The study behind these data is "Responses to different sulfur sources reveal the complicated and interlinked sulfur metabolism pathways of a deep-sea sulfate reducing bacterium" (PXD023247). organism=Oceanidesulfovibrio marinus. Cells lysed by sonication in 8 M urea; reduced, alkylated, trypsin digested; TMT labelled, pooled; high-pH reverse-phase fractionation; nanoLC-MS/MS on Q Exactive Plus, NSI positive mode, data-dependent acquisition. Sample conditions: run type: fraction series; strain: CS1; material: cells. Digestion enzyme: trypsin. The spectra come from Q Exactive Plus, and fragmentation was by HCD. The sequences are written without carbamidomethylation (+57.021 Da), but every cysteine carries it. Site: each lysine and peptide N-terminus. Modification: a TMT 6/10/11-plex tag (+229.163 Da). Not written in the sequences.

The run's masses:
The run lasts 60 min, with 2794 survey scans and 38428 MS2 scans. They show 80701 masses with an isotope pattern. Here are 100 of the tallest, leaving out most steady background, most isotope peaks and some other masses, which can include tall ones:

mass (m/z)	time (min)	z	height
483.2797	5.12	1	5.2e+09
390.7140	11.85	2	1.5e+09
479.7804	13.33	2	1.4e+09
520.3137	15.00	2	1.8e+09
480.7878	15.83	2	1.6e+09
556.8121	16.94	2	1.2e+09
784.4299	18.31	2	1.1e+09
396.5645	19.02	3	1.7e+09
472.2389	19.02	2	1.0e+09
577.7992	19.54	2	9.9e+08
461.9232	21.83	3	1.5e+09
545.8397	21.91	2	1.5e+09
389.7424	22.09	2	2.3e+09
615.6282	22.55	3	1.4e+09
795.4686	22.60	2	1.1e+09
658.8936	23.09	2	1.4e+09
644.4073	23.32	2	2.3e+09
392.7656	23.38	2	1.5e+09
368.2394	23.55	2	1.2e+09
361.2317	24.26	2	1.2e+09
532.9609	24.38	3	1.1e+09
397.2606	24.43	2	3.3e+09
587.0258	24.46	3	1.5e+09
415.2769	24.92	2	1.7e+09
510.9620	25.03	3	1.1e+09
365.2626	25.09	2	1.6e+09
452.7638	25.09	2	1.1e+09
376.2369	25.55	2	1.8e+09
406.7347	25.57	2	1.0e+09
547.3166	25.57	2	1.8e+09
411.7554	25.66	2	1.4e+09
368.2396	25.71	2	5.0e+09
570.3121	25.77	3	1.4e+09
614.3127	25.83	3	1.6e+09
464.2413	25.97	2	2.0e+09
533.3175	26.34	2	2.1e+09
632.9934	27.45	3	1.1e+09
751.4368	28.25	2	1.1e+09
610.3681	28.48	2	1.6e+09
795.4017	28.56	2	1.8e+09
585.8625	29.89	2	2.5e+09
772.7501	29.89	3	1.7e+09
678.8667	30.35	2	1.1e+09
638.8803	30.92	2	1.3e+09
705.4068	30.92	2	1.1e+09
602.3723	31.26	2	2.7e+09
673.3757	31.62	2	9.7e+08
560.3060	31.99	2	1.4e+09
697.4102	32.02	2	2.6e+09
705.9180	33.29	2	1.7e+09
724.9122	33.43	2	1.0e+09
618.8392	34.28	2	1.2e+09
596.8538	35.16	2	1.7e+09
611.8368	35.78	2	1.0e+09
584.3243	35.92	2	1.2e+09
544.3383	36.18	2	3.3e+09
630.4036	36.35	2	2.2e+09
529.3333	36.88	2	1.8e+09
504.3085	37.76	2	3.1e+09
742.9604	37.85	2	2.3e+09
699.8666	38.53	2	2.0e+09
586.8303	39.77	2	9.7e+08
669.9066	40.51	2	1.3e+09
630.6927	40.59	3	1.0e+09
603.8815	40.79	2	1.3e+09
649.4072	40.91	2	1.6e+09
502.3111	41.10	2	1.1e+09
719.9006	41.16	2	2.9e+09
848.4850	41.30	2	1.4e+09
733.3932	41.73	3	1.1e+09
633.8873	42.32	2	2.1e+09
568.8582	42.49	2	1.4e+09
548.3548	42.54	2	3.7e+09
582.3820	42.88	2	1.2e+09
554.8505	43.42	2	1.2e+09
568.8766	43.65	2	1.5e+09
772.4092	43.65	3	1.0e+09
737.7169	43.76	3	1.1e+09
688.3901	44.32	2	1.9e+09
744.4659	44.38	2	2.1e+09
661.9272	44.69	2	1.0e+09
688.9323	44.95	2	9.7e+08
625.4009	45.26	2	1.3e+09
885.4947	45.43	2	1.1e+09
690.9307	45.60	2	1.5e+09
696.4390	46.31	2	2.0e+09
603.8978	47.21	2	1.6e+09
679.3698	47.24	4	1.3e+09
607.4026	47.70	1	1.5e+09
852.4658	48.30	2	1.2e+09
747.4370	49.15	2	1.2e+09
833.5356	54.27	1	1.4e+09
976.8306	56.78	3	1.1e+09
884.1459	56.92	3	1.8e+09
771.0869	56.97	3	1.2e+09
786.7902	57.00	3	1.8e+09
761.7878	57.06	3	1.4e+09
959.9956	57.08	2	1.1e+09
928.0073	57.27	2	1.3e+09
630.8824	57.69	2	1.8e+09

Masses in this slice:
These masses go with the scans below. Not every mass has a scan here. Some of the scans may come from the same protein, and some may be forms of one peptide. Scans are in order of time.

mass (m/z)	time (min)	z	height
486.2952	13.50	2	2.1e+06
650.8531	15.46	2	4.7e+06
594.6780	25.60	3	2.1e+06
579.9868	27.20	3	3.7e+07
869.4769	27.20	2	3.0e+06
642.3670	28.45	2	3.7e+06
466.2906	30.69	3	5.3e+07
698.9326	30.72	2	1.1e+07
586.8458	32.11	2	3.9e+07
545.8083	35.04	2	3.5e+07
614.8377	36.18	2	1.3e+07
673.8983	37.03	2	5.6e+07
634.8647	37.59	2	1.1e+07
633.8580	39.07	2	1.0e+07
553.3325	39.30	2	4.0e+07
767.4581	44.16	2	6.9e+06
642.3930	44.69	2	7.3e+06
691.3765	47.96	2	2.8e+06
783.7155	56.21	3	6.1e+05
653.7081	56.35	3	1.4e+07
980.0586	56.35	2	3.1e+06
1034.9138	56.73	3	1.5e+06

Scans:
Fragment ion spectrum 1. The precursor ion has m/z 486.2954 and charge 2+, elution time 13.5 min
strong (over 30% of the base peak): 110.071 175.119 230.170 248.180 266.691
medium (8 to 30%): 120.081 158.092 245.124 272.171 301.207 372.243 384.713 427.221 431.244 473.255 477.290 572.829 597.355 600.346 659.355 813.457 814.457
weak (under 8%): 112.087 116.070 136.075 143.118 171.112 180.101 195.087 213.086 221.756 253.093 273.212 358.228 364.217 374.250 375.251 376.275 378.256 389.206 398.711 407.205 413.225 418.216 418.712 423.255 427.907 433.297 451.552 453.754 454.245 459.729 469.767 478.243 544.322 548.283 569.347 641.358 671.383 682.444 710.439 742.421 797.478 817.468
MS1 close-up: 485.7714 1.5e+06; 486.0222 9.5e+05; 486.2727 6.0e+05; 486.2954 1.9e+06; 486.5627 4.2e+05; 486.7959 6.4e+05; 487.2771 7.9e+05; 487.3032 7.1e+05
Match: AAPAGISR (98%)
Protein: Phosphoenolpyruvate synthase (E8L03_10395, A0ABX6NGQ3)
Assignments: 112.087 imm(R-NH3), 158.092 y_1-NH3+, 175.119 y_1+, 230.170 cleaved tag, 245.124 y_2-NH3+, 273.212 a_1+, 301.207 b_1+, 372.243 b_2+, 477.290 precursor-H2O++, 597.355 b_5+, 600.346 y_6+, 671.383 y_7+, 682.444 a_6+, 710.439 b_6+, 797.478 b_7+

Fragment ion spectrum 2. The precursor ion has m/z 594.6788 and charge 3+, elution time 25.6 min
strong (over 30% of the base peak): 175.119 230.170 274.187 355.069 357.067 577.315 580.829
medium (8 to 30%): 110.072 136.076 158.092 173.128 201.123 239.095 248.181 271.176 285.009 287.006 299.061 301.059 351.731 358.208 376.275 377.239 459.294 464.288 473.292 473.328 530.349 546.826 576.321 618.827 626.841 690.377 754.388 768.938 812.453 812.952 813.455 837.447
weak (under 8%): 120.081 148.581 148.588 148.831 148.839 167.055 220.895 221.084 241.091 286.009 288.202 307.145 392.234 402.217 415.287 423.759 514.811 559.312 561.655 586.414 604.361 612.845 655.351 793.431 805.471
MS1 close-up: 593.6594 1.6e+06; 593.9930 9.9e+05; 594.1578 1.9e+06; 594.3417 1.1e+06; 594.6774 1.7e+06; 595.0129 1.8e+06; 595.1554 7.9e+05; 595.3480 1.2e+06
Match: KDSGVFCGPK (99%)
Protein: Phosphoenolpyruvate synthase (E8L03_10395, A0ABX6NGQ3)
Assignments: 120.081 imm(F), 230.170 cleaved tag, 351.731 b_2++, 376.275 y_1+, 423.759 b_4++, 464.288 b_5-H2O++, 473.292 b_5++, 473.328 y_2+, 530.349 y_3+, 546.826 b_6++, 626.841 b_7++, 655.351 b_8++, 690.377 y_4+, 837.447 y_5+

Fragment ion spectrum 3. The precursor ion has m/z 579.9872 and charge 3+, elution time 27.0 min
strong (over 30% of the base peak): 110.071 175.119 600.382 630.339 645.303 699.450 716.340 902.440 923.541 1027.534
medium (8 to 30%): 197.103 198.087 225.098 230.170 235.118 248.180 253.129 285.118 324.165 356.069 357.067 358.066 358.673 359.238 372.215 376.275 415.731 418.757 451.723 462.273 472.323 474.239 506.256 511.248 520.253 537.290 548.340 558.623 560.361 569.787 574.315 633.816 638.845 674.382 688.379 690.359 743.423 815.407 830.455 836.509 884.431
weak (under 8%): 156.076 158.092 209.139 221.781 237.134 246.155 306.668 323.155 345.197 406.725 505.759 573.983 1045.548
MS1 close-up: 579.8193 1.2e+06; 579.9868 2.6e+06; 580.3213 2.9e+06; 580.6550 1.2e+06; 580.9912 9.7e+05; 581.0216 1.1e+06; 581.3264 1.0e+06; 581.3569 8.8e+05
Match: DEGNAVSHVQLLAR (99%)
Protein: Phosphoenolpyruvate synthase (E8L03_10395, A0ABX6NGQ3)
Assignments: 110.071 imm(H), 158.092 y_1-NH3+, 175.119 y_1+, 197.103 internal SH-CO, 209.139 internal HV-CO, 225.098 internal SH, 230.170 cleaved tag, 237.134 internal HV, 246.155 y_2+, 324.165 internal VSH, 345.197 b_1+, 359.238 y_3+, 418.757 y_7++, 462.273 y_8++, 472.323 y_4+, 474.239 b_2+, 511.248 b_8-H2O++, 520.253 b_8++, 569.787 b_9++, 573.983 precursor-H2O+++, 574.315 precursor-NH3+++, 600.382 y_5+, 633.816 b_10++, 645.303 b_4+, 688.379 y_13-H2O++, 690.359 b_11++, 699.450 y_6+, 716.340 b_5+, 815.407 b_6+, 836.509 y_7+, 884.431 b_7-H2O+, 902.440 b_7+, 923.541 y_8+

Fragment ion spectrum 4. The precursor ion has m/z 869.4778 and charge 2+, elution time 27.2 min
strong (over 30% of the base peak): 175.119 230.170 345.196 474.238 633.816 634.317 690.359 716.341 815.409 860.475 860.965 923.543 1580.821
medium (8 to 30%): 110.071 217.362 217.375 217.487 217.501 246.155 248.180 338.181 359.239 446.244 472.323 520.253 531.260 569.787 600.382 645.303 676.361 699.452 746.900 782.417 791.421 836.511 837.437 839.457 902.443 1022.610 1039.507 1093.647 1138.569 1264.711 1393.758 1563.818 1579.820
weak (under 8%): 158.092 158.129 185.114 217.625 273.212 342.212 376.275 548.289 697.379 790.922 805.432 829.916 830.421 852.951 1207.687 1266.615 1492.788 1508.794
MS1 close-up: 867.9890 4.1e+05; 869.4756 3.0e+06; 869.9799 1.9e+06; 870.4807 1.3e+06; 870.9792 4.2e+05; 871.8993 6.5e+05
Same neutral mass as scan 3, in a different charge state and at about the same time. The peaks in common include scan 3's y_1+, y_2+, y_3+, y_4+, y_5+, y_6+, y_7+ and y_8+.
Match: DEGNAVSHVQLLAR (99%)
Protein: Phosphoenolpyruvate synthase (E8L03_10395, A0ABX6NGQ3)
Assignments: 110.071 imm(H), 158.092 y_1-NH3+, 175.119 y_1+, 230.170 cleaved tag, 246.155 y_2+, 342.212 y_3-NH3+, 345.196 b_1+, 359.239 y_3+, 446.244 a_2+, 472.323 y_4+, 474.238 b_2+, 520.253 b_8++, 531.260 b_3+, 569.787 b_9++, 600.382 y_5+, 633.816 b_10++, 634.317 b_10++ M+1, 645.303 b_4+, 690.359 b_11++, 697.379 y_13++, 699.452 y_6+, 716.341 b_5+, 746.900 b_12++, 782.417 b_13++, 815.409 b_6+, 836.511 y_7+, 860.475 precursor-H2O++, 860.965 precursor-NH3++, 902.443 b_7+, 923.543 y_8+, 1022.610 y_9+, 1039.507 b_8+, 1093.647 y_10+, 1138.569 b_9+, 1207.687 y_11+, 1264.711 y_12+, 1266.615 b_10+, 1393.758 y_13+, 1492.788 b_12+, 1563.818 b_13+

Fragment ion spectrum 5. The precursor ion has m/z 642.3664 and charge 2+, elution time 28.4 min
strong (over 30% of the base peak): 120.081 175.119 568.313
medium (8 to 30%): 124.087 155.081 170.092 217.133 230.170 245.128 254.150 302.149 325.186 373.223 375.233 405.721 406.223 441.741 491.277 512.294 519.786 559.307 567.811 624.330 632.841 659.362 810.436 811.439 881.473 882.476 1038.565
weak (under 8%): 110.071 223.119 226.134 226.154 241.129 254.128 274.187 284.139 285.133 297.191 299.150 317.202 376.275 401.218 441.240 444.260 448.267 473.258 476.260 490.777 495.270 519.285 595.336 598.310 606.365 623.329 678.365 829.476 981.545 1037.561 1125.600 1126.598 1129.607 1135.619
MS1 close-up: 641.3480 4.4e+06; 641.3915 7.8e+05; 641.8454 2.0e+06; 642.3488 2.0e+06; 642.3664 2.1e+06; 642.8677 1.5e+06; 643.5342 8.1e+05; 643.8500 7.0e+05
Match: unidentified

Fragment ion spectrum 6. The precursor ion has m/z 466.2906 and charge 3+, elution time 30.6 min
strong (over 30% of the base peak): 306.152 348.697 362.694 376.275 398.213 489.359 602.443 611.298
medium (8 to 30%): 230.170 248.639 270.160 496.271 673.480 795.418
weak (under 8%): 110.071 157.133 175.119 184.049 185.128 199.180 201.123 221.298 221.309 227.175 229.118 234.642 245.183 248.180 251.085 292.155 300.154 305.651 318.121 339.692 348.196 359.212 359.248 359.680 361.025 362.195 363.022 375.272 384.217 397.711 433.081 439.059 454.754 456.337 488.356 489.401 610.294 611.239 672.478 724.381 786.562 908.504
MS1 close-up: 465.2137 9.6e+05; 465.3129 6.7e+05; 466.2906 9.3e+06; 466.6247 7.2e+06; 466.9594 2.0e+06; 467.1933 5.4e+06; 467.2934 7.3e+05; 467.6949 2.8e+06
Match: EHDIALLK (99%)
Protein: Serine protease (DQK91_16920, A0A6P1ZEB2)
Assignments: 110.071 imm(H), 157.133 internal IA-CO, 185.128 internal IA, 199.180 internal LL-CO, 201.123 internal DI-CO, 227.175 internal LL, 229.118 internal DI, 230.170 cleaved tag, 245.183 y_2++, 248.639 b_2++, 300.154 internal DIA, 306.152 b_3++, 359.212 b_1+, 359.248 y_1-NH3+, 362.694 b_4++, 376.275 y_1+, 398.213 b_5++, 454.754 b_6++, 489.359 y_2+, 496.271 b_2+, 602.443 y_3+, 611.298 b_3+, 673.480 y_4+, 724.381 b_4+, 786.562 y_5+, 795.418 b_5+, 908.504 b_6+

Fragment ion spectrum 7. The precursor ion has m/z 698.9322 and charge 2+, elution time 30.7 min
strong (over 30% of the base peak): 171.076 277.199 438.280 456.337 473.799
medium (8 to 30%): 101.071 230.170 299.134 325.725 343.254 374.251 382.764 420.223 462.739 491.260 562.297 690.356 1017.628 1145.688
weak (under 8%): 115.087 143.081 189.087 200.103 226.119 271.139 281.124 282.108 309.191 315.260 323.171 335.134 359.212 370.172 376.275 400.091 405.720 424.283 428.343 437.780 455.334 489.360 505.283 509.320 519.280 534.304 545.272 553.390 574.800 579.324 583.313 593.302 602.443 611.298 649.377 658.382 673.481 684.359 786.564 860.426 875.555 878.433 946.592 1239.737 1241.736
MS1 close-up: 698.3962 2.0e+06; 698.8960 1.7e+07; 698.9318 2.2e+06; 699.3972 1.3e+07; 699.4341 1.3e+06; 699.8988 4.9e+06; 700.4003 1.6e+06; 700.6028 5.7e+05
The same neutral mass as scan 6, at another charge and at about the same time. The peaks in common include that scan's b_1+, b_3+, y_1+, y_2+, y_3+, y_4+ and y_5+.
Match: EHDIALLK (90%)
Protein: Serine protease (DQK91_16920, A0A6P1ZEB2)
Assignments: 230.170 cleaved tag, 359.212 b_1+, 376.275 y_1+, 489.360 y_2+, 602.443 y_3+, 611.298 b_3+, 673.481 y_4+, 786.564 y_5+

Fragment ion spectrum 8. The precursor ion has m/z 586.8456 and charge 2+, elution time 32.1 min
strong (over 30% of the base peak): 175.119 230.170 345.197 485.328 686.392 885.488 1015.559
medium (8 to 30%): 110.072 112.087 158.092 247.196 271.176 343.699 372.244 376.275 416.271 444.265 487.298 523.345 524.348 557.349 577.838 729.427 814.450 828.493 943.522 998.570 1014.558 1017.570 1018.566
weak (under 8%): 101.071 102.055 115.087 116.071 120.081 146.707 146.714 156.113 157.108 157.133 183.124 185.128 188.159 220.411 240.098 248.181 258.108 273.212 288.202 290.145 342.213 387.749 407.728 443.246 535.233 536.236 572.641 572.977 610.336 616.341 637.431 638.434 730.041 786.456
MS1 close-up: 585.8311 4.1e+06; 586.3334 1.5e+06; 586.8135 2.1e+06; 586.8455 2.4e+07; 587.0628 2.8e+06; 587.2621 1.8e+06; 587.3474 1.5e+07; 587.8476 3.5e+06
Match: DVIEQALR (99%)
Protein: HDOD domain-containing protein (DQK91_15395, A0A6P1ZD48)
Assignments: 101.071 imm(Q), 102.055 imm(E), 112.087 imm(R-NH3), 157.108 y_1-H2O+, 157.133 internal AL-CO, 158.092 y_1-NH3+, 175.119 y_1+, 185.128 internal AL, 230.170 cleaved tag, 240.098 internal EQ-H2O, 258.108 internal EQ, 271.176 y_2-NH3+, 288.202 y_2+, 342.213 y_3-NH3+, 345.197 b_1+, 416.271 a_2+, 444.265 b_2+, 487.298 y_4+, 557.349 b_3+, 577.838 precursor-H2O++, 616.341 y_5+, 686.392 b_4+, 729.427 y_6+, 786.456 a_5+, 814.450 b_5+, 828.493 y_7+, 885.488 b_6+, 998.570 b_7+

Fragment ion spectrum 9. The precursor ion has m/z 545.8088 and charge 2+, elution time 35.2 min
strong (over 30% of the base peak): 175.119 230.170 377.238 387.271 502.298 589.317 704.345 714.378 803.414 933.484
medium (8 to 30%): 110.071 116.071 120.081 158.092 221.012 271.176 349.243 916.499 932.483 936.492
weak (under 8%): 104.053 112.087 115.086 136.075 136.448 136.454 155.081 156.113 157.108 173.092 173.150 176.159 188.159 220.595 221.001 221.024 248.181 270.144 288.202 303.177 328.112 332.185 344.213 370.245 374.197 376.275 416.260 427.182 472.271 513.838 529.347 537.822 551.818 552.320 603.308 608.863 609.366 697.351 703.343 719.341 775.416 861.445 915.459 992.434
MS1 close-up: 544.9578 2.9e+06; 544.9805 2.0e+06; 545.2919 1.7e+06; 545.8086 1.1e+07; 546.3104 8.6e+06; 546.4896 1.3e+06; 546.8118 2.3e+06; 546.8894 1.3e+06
Match: FPDDVIR (80%)
Protein: Phosphoenolpyruvate synthase (E8L03_10395, A0ABX6NGQ3), if the peptide is right
Assignments: 112.087 imm(R-NH3), 120.081 imm(F), 157.108 y_1-H2O+, 158.092 y_1-NH3+, 175.119 y_1+, 230.170 cleaved tag, 271.176 y_2-NH3+, 288.202 y_2+, 328.112 internal PDD, 349.243 a_1+, 370.245 y_3-NH3+, 377.238 b_1+, 387.271 y_3+, 427.182 internal PDDV, 502.298 y_4+, 589.317 b_3+, 697.351 y_6-NH3+, 704.345 b_4+, 714.378 y_6+, 775.416 a_5+, 803.414 b_5+, 916.499 b_6+

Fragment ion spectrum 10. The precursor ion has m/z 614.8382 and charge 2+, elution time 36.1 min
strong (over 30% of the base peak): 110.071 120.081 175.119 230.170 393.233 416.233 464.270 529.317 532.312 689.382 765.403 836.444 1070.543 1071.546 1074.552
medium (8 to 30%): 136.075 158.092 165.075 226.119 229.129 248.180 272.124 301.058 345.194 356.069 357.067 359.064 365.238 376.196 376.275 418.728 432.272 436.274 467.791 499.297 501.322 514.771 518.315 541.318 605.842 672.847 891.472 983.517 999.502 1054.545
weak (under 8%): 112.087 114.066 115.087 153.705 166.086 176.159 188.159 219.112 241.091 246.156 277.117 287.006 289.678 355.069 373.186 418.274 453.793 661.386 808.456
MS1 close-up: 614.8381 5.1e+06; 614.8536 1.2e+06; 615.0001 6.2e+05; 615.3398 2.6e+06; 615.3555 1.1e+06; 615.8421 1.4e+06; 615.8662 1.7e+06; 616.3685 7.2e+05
Match: YAPQFFAR (99%)
Protein: Phosphoenolpyruvate synthase (E8L03_10395, A0ABX6NGQ3)
Assignments: 112.087 imm(R-NH3), 120.081 imm(F), 136.075 imm(Y), 158.092 y_1-NH3+, 175.119 y_1+, 229.129 y_2-NH3+, 230.170 cleaved tag, 246.156 y_2+, 365.238 a_1+, 373.186 internal PQF, 376.196 y_3-NH3+, 393.233 b_1+, 418.728 y_7++, 436.274 a_2+, 464.270 b_2+, 661.386 a_4+, 689.382 b_4+, 765.403 y_6+, 808.456 a_5+, 836.444 b_5+, 983.517 b_6+, 1054.545 b_7+

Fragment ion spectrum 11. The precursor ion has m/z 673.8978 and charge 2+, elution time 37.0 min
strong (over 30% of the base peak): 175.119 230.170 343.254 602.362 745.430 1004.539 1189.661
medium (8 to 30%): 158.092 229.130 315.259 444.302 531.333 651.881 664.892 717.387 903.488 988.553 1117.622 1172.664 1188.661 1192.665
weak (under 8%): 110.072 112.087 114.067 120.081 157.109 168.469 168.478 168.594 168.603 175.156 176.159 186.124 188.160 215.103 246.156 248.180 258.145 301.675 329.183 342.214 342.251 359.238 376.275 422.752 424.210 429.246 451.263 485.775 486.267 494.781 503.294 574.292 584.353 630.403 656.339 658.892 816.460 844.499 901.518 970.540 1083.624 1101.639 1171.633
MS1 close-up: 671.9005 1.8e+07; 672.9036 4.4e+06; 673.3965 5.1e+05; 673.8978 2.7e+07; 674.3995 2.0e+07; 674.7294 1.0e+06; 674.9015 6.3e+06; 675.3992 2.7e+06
Match: LTSVDVGSLAR (99%)
Protein: Phosphoenolpyruvate synthase (E8L03_10395, A0ABX6NGQ3)
Assignments: 112.087 imm(R-NH3), 157.109 y_1-H2O+, 158.092 y_1-NH3+, 175.119 y_1+, 215.103 internal VD, 229.130 y_2-NH3+, 230.170 cleaved tag, 246.156 y_2+, 258.145 internal GSL, 315.259 a_1+, 329.183 internal GSLA, 342.214 y_3-NH3+, 343.254 b_1+, 359.238 y_3+, 429.246 y_4-NH3+, 444.302 b_2+, 486.267 y_5-NH3+, 503.294 y_5+, 531.333 b_3+, 584.353 y_6-H2O+, 602.362 y_6+, 630.403 b_4+, 664.892 precursor-H2O++, 717.387 y_7+, 745.430 b_5+, 816.460 y_8+, 844.499 b_6+, 901.518 b_7+, 903.488 y_9+, 970.540 b_8-H2O+, 988.553 b_8+, 1004.539 y_10+, 1083.624 b_9-H2O+, 1101.639 b_9+, 1172.664 b_10+

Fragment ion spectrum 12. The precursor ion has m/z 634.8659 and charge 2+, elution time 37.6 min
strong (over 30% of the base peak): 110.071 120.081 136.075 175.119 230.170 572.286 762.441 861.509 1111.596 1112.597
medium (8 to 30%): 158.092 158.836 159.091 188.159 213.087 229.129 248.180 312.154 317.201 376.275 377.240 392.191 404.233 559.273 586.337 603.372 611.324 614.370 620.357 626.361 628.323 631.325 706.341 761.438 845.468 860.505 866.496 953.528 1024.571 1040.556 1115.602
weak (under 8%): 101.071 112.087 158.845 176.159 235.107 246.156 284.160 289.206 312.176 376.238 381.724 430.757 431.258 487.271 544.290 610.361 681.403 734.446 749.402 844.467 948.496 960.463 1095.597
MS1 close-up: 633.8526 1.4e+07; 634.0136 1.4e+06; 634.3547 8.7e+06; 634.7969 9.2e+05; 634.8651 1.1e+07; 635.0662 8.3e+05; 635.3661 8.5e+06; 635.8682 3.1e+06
Match: SSPLFVYAR (99%)
Protein: Phosphoenolpyruvate synthase (E8L03_10395, A0ABX6NGQ3)
Assignments: 112.087 imm(R-NH3), 120.081 imm(F), 136.075 imm(Y), 158.092 y_1-NH3+, 175.119 y_1+, 229.129 y_2-NH3+, 230.170 cleaved tag, 246.156 y_2+, 289.206 a_1+, 317.201 b_1+, 376.238 a_2+, 392.191 y_3-NH3+, 404.233 b_2+, 614.370 b_4+, 761.438 b_5+, 860.505 b_6+

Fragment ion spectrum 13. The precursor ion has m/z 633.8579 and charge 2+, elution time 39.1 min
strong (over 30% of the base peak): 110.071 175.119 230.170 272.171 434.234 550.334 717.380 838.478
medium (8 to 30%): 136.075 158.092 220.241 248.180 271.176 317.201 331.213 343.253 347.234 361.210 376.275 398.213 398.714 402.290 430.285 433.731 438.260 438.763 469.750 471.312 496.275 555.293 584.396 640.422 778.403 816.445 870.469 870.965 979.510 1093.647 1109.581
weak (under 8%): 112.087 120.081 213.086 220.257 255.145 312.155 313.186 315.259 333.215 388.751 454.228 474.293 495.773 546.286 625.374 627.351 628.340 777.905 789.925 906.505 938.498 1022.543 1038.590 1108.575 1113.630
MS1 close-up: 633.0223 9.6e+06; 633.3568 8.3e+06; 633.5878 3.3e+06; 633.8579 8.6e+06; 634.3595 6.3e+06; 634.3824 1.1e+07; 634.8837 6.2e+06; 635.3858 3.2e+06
Match: MLQDVYLR (99%)
Protein: Serine protease (DQK91_16920, A0A6P1ZEB2)
Assignments: 112.087 imm(R-NH3), 136.075 imm(Y), 158.092 y_1-NH3+, 175.119 y_1+, 230.170 cleaved tag, 271.176 y_2-NH3+, 333.215 a_1+, 361.210 b_1+, 474.293 b_2+, 550.334 y_4+, 717.380 b_4+, 816.445 b_5+, 906.505 y_7+, 979.510 b_6+

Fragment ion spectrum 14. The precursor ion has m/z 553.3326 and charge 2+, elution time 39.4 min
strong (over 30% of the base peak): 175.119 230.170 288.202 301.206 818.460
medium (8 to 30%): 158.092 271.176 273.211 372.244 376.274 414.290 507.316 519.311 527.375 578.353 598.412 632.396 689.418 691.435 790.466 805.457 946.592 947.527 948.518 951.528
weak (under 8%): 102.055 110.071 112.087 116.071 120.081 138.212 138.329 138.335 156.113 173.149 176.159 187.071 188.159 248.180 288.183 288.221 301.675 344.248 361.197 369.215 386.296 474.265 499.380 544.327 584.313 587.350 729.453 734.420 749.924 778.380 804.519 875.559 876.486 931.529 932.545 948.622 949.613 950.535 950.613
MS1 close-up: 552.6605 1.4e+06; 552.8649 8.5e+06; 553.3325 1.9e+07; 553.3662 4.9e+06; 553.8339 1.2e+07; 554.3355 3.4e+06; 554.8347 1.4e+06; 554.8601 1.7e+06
Match: AAFLGELR (99%)
Protein: Phosphoenolpyruvate synthase (E8L03_10395, A0ABX6NGQ3)
Assignments: 102.055 imm(E), 112.087 imm(R-NH3), 120.081 imm(F), 158.092 y_1-NH3+, 175.119 y_1+, 187.071 internal GE, 230.170 cleaved tag, 271.176 y_2-NH3+, 273.211 a_1+, 288.202 y_2+, 301.206 b_1+, 344.248 a_2+, 372.244 b_2+, 474.265 y_4+, 519.311 b_3+, 544.327 precursor-H2O++, 587.350 y_5+, 632.396 b_4+, 689.418 b_5+, 734.420 y_6+, 790.466 a_6+, 805.457 y_7+, 818.460 b_6+

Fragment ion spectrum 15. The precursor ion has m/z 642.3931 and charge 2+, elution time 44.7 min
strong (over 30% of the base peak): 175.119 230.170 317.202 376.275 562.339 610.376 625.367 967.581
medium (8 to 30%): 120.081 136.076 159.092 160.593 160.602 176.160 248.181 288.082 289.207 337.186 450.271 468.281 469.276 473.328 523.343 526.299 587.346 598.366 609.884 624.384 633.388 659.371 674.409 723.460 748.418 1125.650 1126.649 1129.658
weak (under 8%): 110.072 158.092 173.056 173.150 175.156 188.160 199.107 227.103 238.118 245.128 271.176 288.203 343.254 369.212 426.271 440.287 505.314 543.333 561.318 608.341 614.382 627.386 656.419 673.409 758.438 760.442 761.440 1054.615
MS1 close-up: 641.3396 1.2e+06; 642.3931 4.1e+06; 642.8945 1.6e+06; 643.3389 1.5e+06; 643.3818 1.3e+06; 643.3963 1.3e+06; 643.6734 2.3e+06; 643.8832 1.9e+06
Match: SPFISFK (99%)
Protein: HDOD domain-containing protein (DQK91_15395, A0A6P1ZD48)
Assignments: 120.081 imm(F), 230.170 cleaved tag, 289.207 a_1+, 317.202 b_1+, 376.275 y_1+, 523.343 y_2+, 561.318 b_3+, 610.376 y_3+, 633.388 precursor-H2O++, 674.409 b_4+, 723.460 y_4+, 761.440 b_5+, 967.581 y_6+

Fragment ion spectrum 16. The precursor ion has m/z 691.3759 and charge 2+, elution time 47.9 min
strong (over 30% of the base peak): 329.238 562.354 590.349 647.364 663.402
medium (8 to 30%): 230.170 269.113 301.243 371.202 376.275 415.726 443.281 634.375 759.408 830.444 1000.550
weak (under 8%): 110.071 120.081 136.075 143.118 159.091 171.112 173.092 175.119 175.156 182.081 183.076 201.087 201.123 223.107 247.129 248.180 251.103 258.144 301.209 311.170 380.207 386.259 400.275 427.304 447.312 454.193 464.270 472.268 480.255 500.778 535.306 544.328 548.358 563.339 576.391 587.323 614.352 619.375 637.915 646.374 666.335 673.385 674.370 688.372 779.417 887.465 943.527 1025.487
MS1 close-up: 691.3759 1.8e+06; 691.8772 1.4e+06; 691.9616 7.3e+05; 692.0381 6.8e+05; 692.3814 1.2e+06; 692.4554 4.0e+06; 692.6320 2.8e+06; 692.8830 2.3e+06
Match: EEVTAALGLSY (90%)
Protein: Serine protease (DQK91_16920, A0A6P1ZEB2)
Assignments: 136.075 imm(Y), 182.081 y_1+, 230.170 cleaved tag, 251.103 y_2-H2O+, 269.113 y_2+, 587.323 b_3+, 688.372 b_4+, 759.408 b_5+, 830.444 b_6+, 943.527 b_7+, 1000.550 b_8+

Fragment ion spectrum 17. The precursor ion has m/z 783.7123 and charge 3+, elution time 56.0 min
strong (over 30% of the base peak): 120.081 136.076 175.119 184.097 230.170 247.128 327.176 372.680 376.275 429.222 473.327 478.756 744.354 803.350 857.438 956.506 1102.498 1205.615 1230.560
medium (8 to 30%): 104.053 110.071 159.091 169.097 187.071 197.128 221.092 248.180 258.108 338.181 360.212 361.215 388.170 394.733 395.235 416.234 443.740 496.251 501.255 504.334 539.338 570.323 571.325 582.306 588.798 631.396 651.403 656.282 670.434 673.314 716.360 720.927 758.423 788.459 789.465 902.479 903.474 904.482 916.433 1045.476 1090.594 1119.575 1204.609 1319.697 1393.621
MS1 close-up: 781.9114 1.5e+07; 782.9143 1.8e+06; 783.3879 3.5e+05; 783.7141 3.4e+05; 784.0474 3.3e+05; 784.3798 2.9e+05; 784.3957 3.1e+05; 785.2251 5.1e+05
Match: ADPCALVYGAGELFCSAYR (99%)
Protein: Phosphoenolpyruvate synthase (E8L03_10395, A0ABX6NGQ3)
Assignments: 120.081 imm(F), 136.076 imm(Y), 175.119 y_1+, 187.071 internal GE, 221.092 internal YG, 230.170 cleaved tag, 258.108 internal AGE, 338.181 y_2+, 416.234 b_2+, 496.251 y_4+, 656.282 y_5+, 673.314 b_4+, 716.360 a_5+, 744.354 b_5+, 803.350 y_6+, 857.438 b_6+, 916.433 y_7+, 956.506 b_7+, 1045.476 y_8+, 1102.498 y_9+, 1119.575 b_8+, 1230.560 y_11+, 1393.621 y_12+

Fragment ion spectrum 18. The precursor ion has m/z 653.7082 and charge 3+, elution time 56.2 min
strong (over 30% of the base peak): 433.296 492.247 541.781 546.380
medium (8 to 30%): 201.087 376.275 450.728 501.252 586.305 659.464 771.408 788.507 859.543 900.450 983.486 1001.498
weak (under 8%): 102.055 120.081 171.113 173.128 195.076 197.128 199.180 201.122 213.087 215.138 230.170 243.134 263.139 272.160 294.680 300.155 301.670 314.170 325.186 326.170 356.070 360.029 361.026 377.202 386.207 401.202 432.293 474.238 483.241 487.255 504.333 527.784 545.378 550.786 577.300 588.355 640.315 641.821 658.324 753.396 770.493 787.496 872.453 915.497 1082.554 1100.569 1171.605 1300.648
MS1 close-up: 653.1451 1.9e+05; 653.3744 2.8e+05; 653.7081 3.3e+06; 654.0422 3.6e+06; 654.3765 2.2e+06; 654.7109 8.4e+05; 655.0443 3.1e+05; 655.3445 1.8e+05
Match: DEPSLETVAEIIGK (99%)
Protein: HDOD domain-containing protein (DQK91_15395, A0A6P1ZD48)
Assignments: 102.055 imm(E), 171.113 internal VA, 173.128 internal SL-CO, 201.087 internal AE, 201.122 internal SL, 215.138 internal LE-CO, 230.170 cleaved tag, 243.134 internal LE, 272.160 internal TVA, 300.155 internal VAE, 314.170 internal AEI, 376.275 y_1+, 401.202 internal ETVA, 433.296 y_2+, 474.238 b_2+, 546.380 y_3+, 640.315 b_4-H2O+, 658.324 b_4+, 659.464 y_4+, 753.396 b_5-H2O+, 770.493 y_5-H2O+, 771.408 b_5+, 788.507 y_5+, 859.543 y_6+, 872.453 a_6+, 900.450 b_6+, 983.486 b_7-H2O+, 1001.498 b_7+, 1082.554 b_8-H2O+, 1100.569 b_8+, 1171.605 b_9+, 1300.648 b_10+

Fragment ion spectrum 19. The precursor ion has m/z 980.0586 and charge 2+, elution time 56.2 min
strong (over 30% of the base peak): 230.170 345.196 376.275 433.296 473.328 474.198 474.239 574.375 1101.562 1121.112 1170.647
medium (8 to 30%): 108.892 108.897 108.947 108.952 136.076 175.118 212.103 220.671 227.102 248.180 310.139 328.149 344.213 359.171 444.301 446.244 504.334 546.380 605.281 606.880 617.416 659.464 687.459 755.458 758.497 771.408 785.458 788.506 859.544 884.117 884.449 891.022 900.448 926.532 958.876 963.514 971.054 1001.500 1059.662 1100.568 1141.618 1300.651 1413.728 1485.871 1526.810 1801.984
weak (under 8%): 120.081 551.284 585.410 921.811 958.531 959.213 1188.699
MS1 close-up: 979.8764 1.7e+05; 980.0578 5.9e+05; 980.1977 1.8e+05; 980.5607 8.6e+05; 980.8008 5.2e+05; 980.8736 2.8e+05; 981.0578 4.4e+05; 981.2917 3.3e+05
The same neutral mass as scan 18, in a different charge state and at about the same time. Shared peaks include scan 18's b_8+, b_10+, y_1+, y_2+, y_3+, y_4+, y_5+ and y_6+.
Match: DEPSLETVAEIIGK (99%)
Protein: HDOD domain-containing protein (DQK91_15395, A0A6P1ZD48)
Assignments: 230.170 cleaved tag, 345.196 b_1+, 376.275 y_1+, 433.296 y_2+, 446.244 a_2+, 474.239 b_2+, 546.380 y_3+, 659.464 y_4+, 771.408 b_5+, 788.506 y_5+, 859.544 y_6+, 900.448 b_6+, 971.054 precursor-H2O++, 1001.500 b_7+, 1059.662 y_8+, 1100.568 b_8+, 1188.699 y_9+, 1300.651 b_10+, 1413.728 b_11+, 1485.871 y_12+, 1526.810 b_12+
Another precursor seems to contribute: TIPDASDATPETLAALNTPEDIALLR (3+), giving 175.118 y_1+, 444.301 b_2+, 585.410 y_5+, 926.532 y_8+, 1101.562 b_9+, 1141.618 y_10+

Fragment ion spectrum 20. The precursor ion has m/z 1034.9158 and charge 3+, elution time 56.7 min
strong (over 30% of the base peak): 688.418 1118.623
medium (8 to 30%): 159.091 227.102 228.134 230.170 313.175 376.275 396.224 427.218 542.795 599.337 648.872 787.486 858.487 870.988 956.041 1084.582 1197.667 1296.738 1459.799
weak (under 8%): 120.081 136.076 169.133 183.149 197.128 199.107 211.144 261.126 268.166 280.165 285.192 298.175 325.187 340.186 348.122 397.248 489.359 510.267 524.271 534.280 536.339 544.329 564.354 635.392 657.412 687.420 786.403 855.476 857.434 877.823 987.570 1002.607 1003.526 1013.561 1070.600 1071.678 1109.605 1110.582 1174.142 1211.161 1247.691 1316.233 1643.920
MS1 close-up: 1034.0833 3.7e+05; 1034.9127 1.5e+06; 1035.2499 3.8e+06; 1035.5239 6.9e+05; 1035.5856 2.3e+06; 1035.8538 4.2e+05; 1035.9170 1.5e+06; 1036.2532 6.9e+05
Match: QSVISNPELVYPSLVLM(ox)EAVPSQK (99%)
Protein: Phosphoenolpyruvate synthase (E8L03_10395, A0ABX6NGQ3)
Assignments: 136.076 imm(Y), 230.170 cleaved tag, 268.166 internal AVP, 280.165 internal PSL-H2O, 298.175 internal PSL, 340.186 internal PEL, 348.122 internal M(ox)EA, 376.275 y_1+, 544.329 b_3+, 657.412 b_4+, 688.418 y_4+, 787.486 y_5+, 858.487 b_6+, 987.570 y_7+, 1070.600 y_8-CH4SO+, 1084.582 b_8+, 1197.667 b_9+, 1247.691 y_9+, 1296.738 b_10+, 1459.799 b_11+, 1643.920 y_13+

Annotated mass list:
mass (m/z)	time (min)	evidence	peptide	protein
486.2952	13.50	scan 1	AAPAGISR	Phosphoenolpyruvate synthase (A0ABX6NGQ3)
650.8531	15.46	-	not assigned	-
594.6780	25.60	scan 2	KDSGVFCGPK	Phosphoenolpyruvate synthase (A0ABX6NGQ3)
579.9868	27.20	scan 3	DEGNAVSHVQLLAR	Phosphoenolpyruvate synthase (A0ABX6NGQ3)
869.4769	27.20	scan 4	DEGNAVSHVQLLAR	Phosphoenolpyruvate synthase (A0ABX6NGQ3)
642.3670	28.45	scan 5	not assigned	-
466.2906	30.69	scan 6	EHDIALLK	Serine protease (A0A6P1ZEB2)
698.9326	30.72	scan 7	EHDIALLK	Serine protease (A0A6P1ZEB2)
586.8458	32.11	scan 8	DVIEQALR	HDOD domain-containing protein (A0A6P1ZD48)
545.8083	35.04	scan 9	FPDDVIR (uncertain)	Phosphoenolpyruvate synthase (A0ABX6NGQ3), if the peptide is right
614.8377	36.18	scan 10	YAPQFFAR	Phosphoenolpyruvate synthase (A0ABX6NGQ3)
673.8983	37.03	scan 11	LTSVDVGSLAR	Phosphoenolpyruvate synthase (A0ABX6NGQ3)
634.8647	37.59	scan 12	SSPLFVYAR	Phosphoenolpyruvate synthase (A0ABX6NGQ3)
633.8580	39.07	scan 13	MLQDVYLR	Serine protease (A0A6P1ZEB2)
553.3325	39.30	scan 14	AAFLGELR	Phosphoenolpyruvate synthase (A0ABX6NGQ3)
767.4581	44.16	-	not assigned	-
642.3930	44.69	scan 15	SPFISFK	HDOD domain-containing protein (A0A6P1ZD48)
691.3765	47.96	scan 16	EEVTAALGLSY	Serine protease (A0A6P1ZEB2)
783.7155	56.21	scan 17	ADPCALVYGAGELFCSAYR	Phosphoenolpyruvate synthase (A0ABX6NGQ3)
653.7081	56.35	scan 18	DEPSLETVAEIIGK	HDOD domain-containing protein (A0A6P1ZD48)
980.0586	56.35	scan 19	DEPSLETVAEIIGK	HDOD domain-containing protein (A0A6P1ZD48)
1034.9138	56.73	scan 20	QSVISNPELVYPSLVLM(ox)EAVPSQK	Phosphoenolpyruvate synthase (A0ABX6NGQ3)

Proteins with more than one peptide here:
- Scans 1, 2, 3, 4, 10, 11, 12, 14, 17 and 20: 9 peptides of Phosphoenolpyruvate synthase (E8L03_10395, A0ABX6NGQ3). These scans cover residues 118-136, 208-215, 309-319, 338-345, 496-504, 578-591, 687-704 and 874-897 of its 1060 residues. Scan 9 may belong here too.
- Scans 6, 7, 13 and 16: 3 peptides of Serine protease (DQK91_16920, A0A6P1ZEB2). These scans cover residues 1-8, 84-91 and 195-205 of its 224 residues.
- Scans 8, 15, 18 and 19: 3 peptides of HDOD domain-containing protein (DQK91_15395, A0A6P1ZD48). These scans cover residues 114-121, 158-171 and 227-233 of its 411 residues.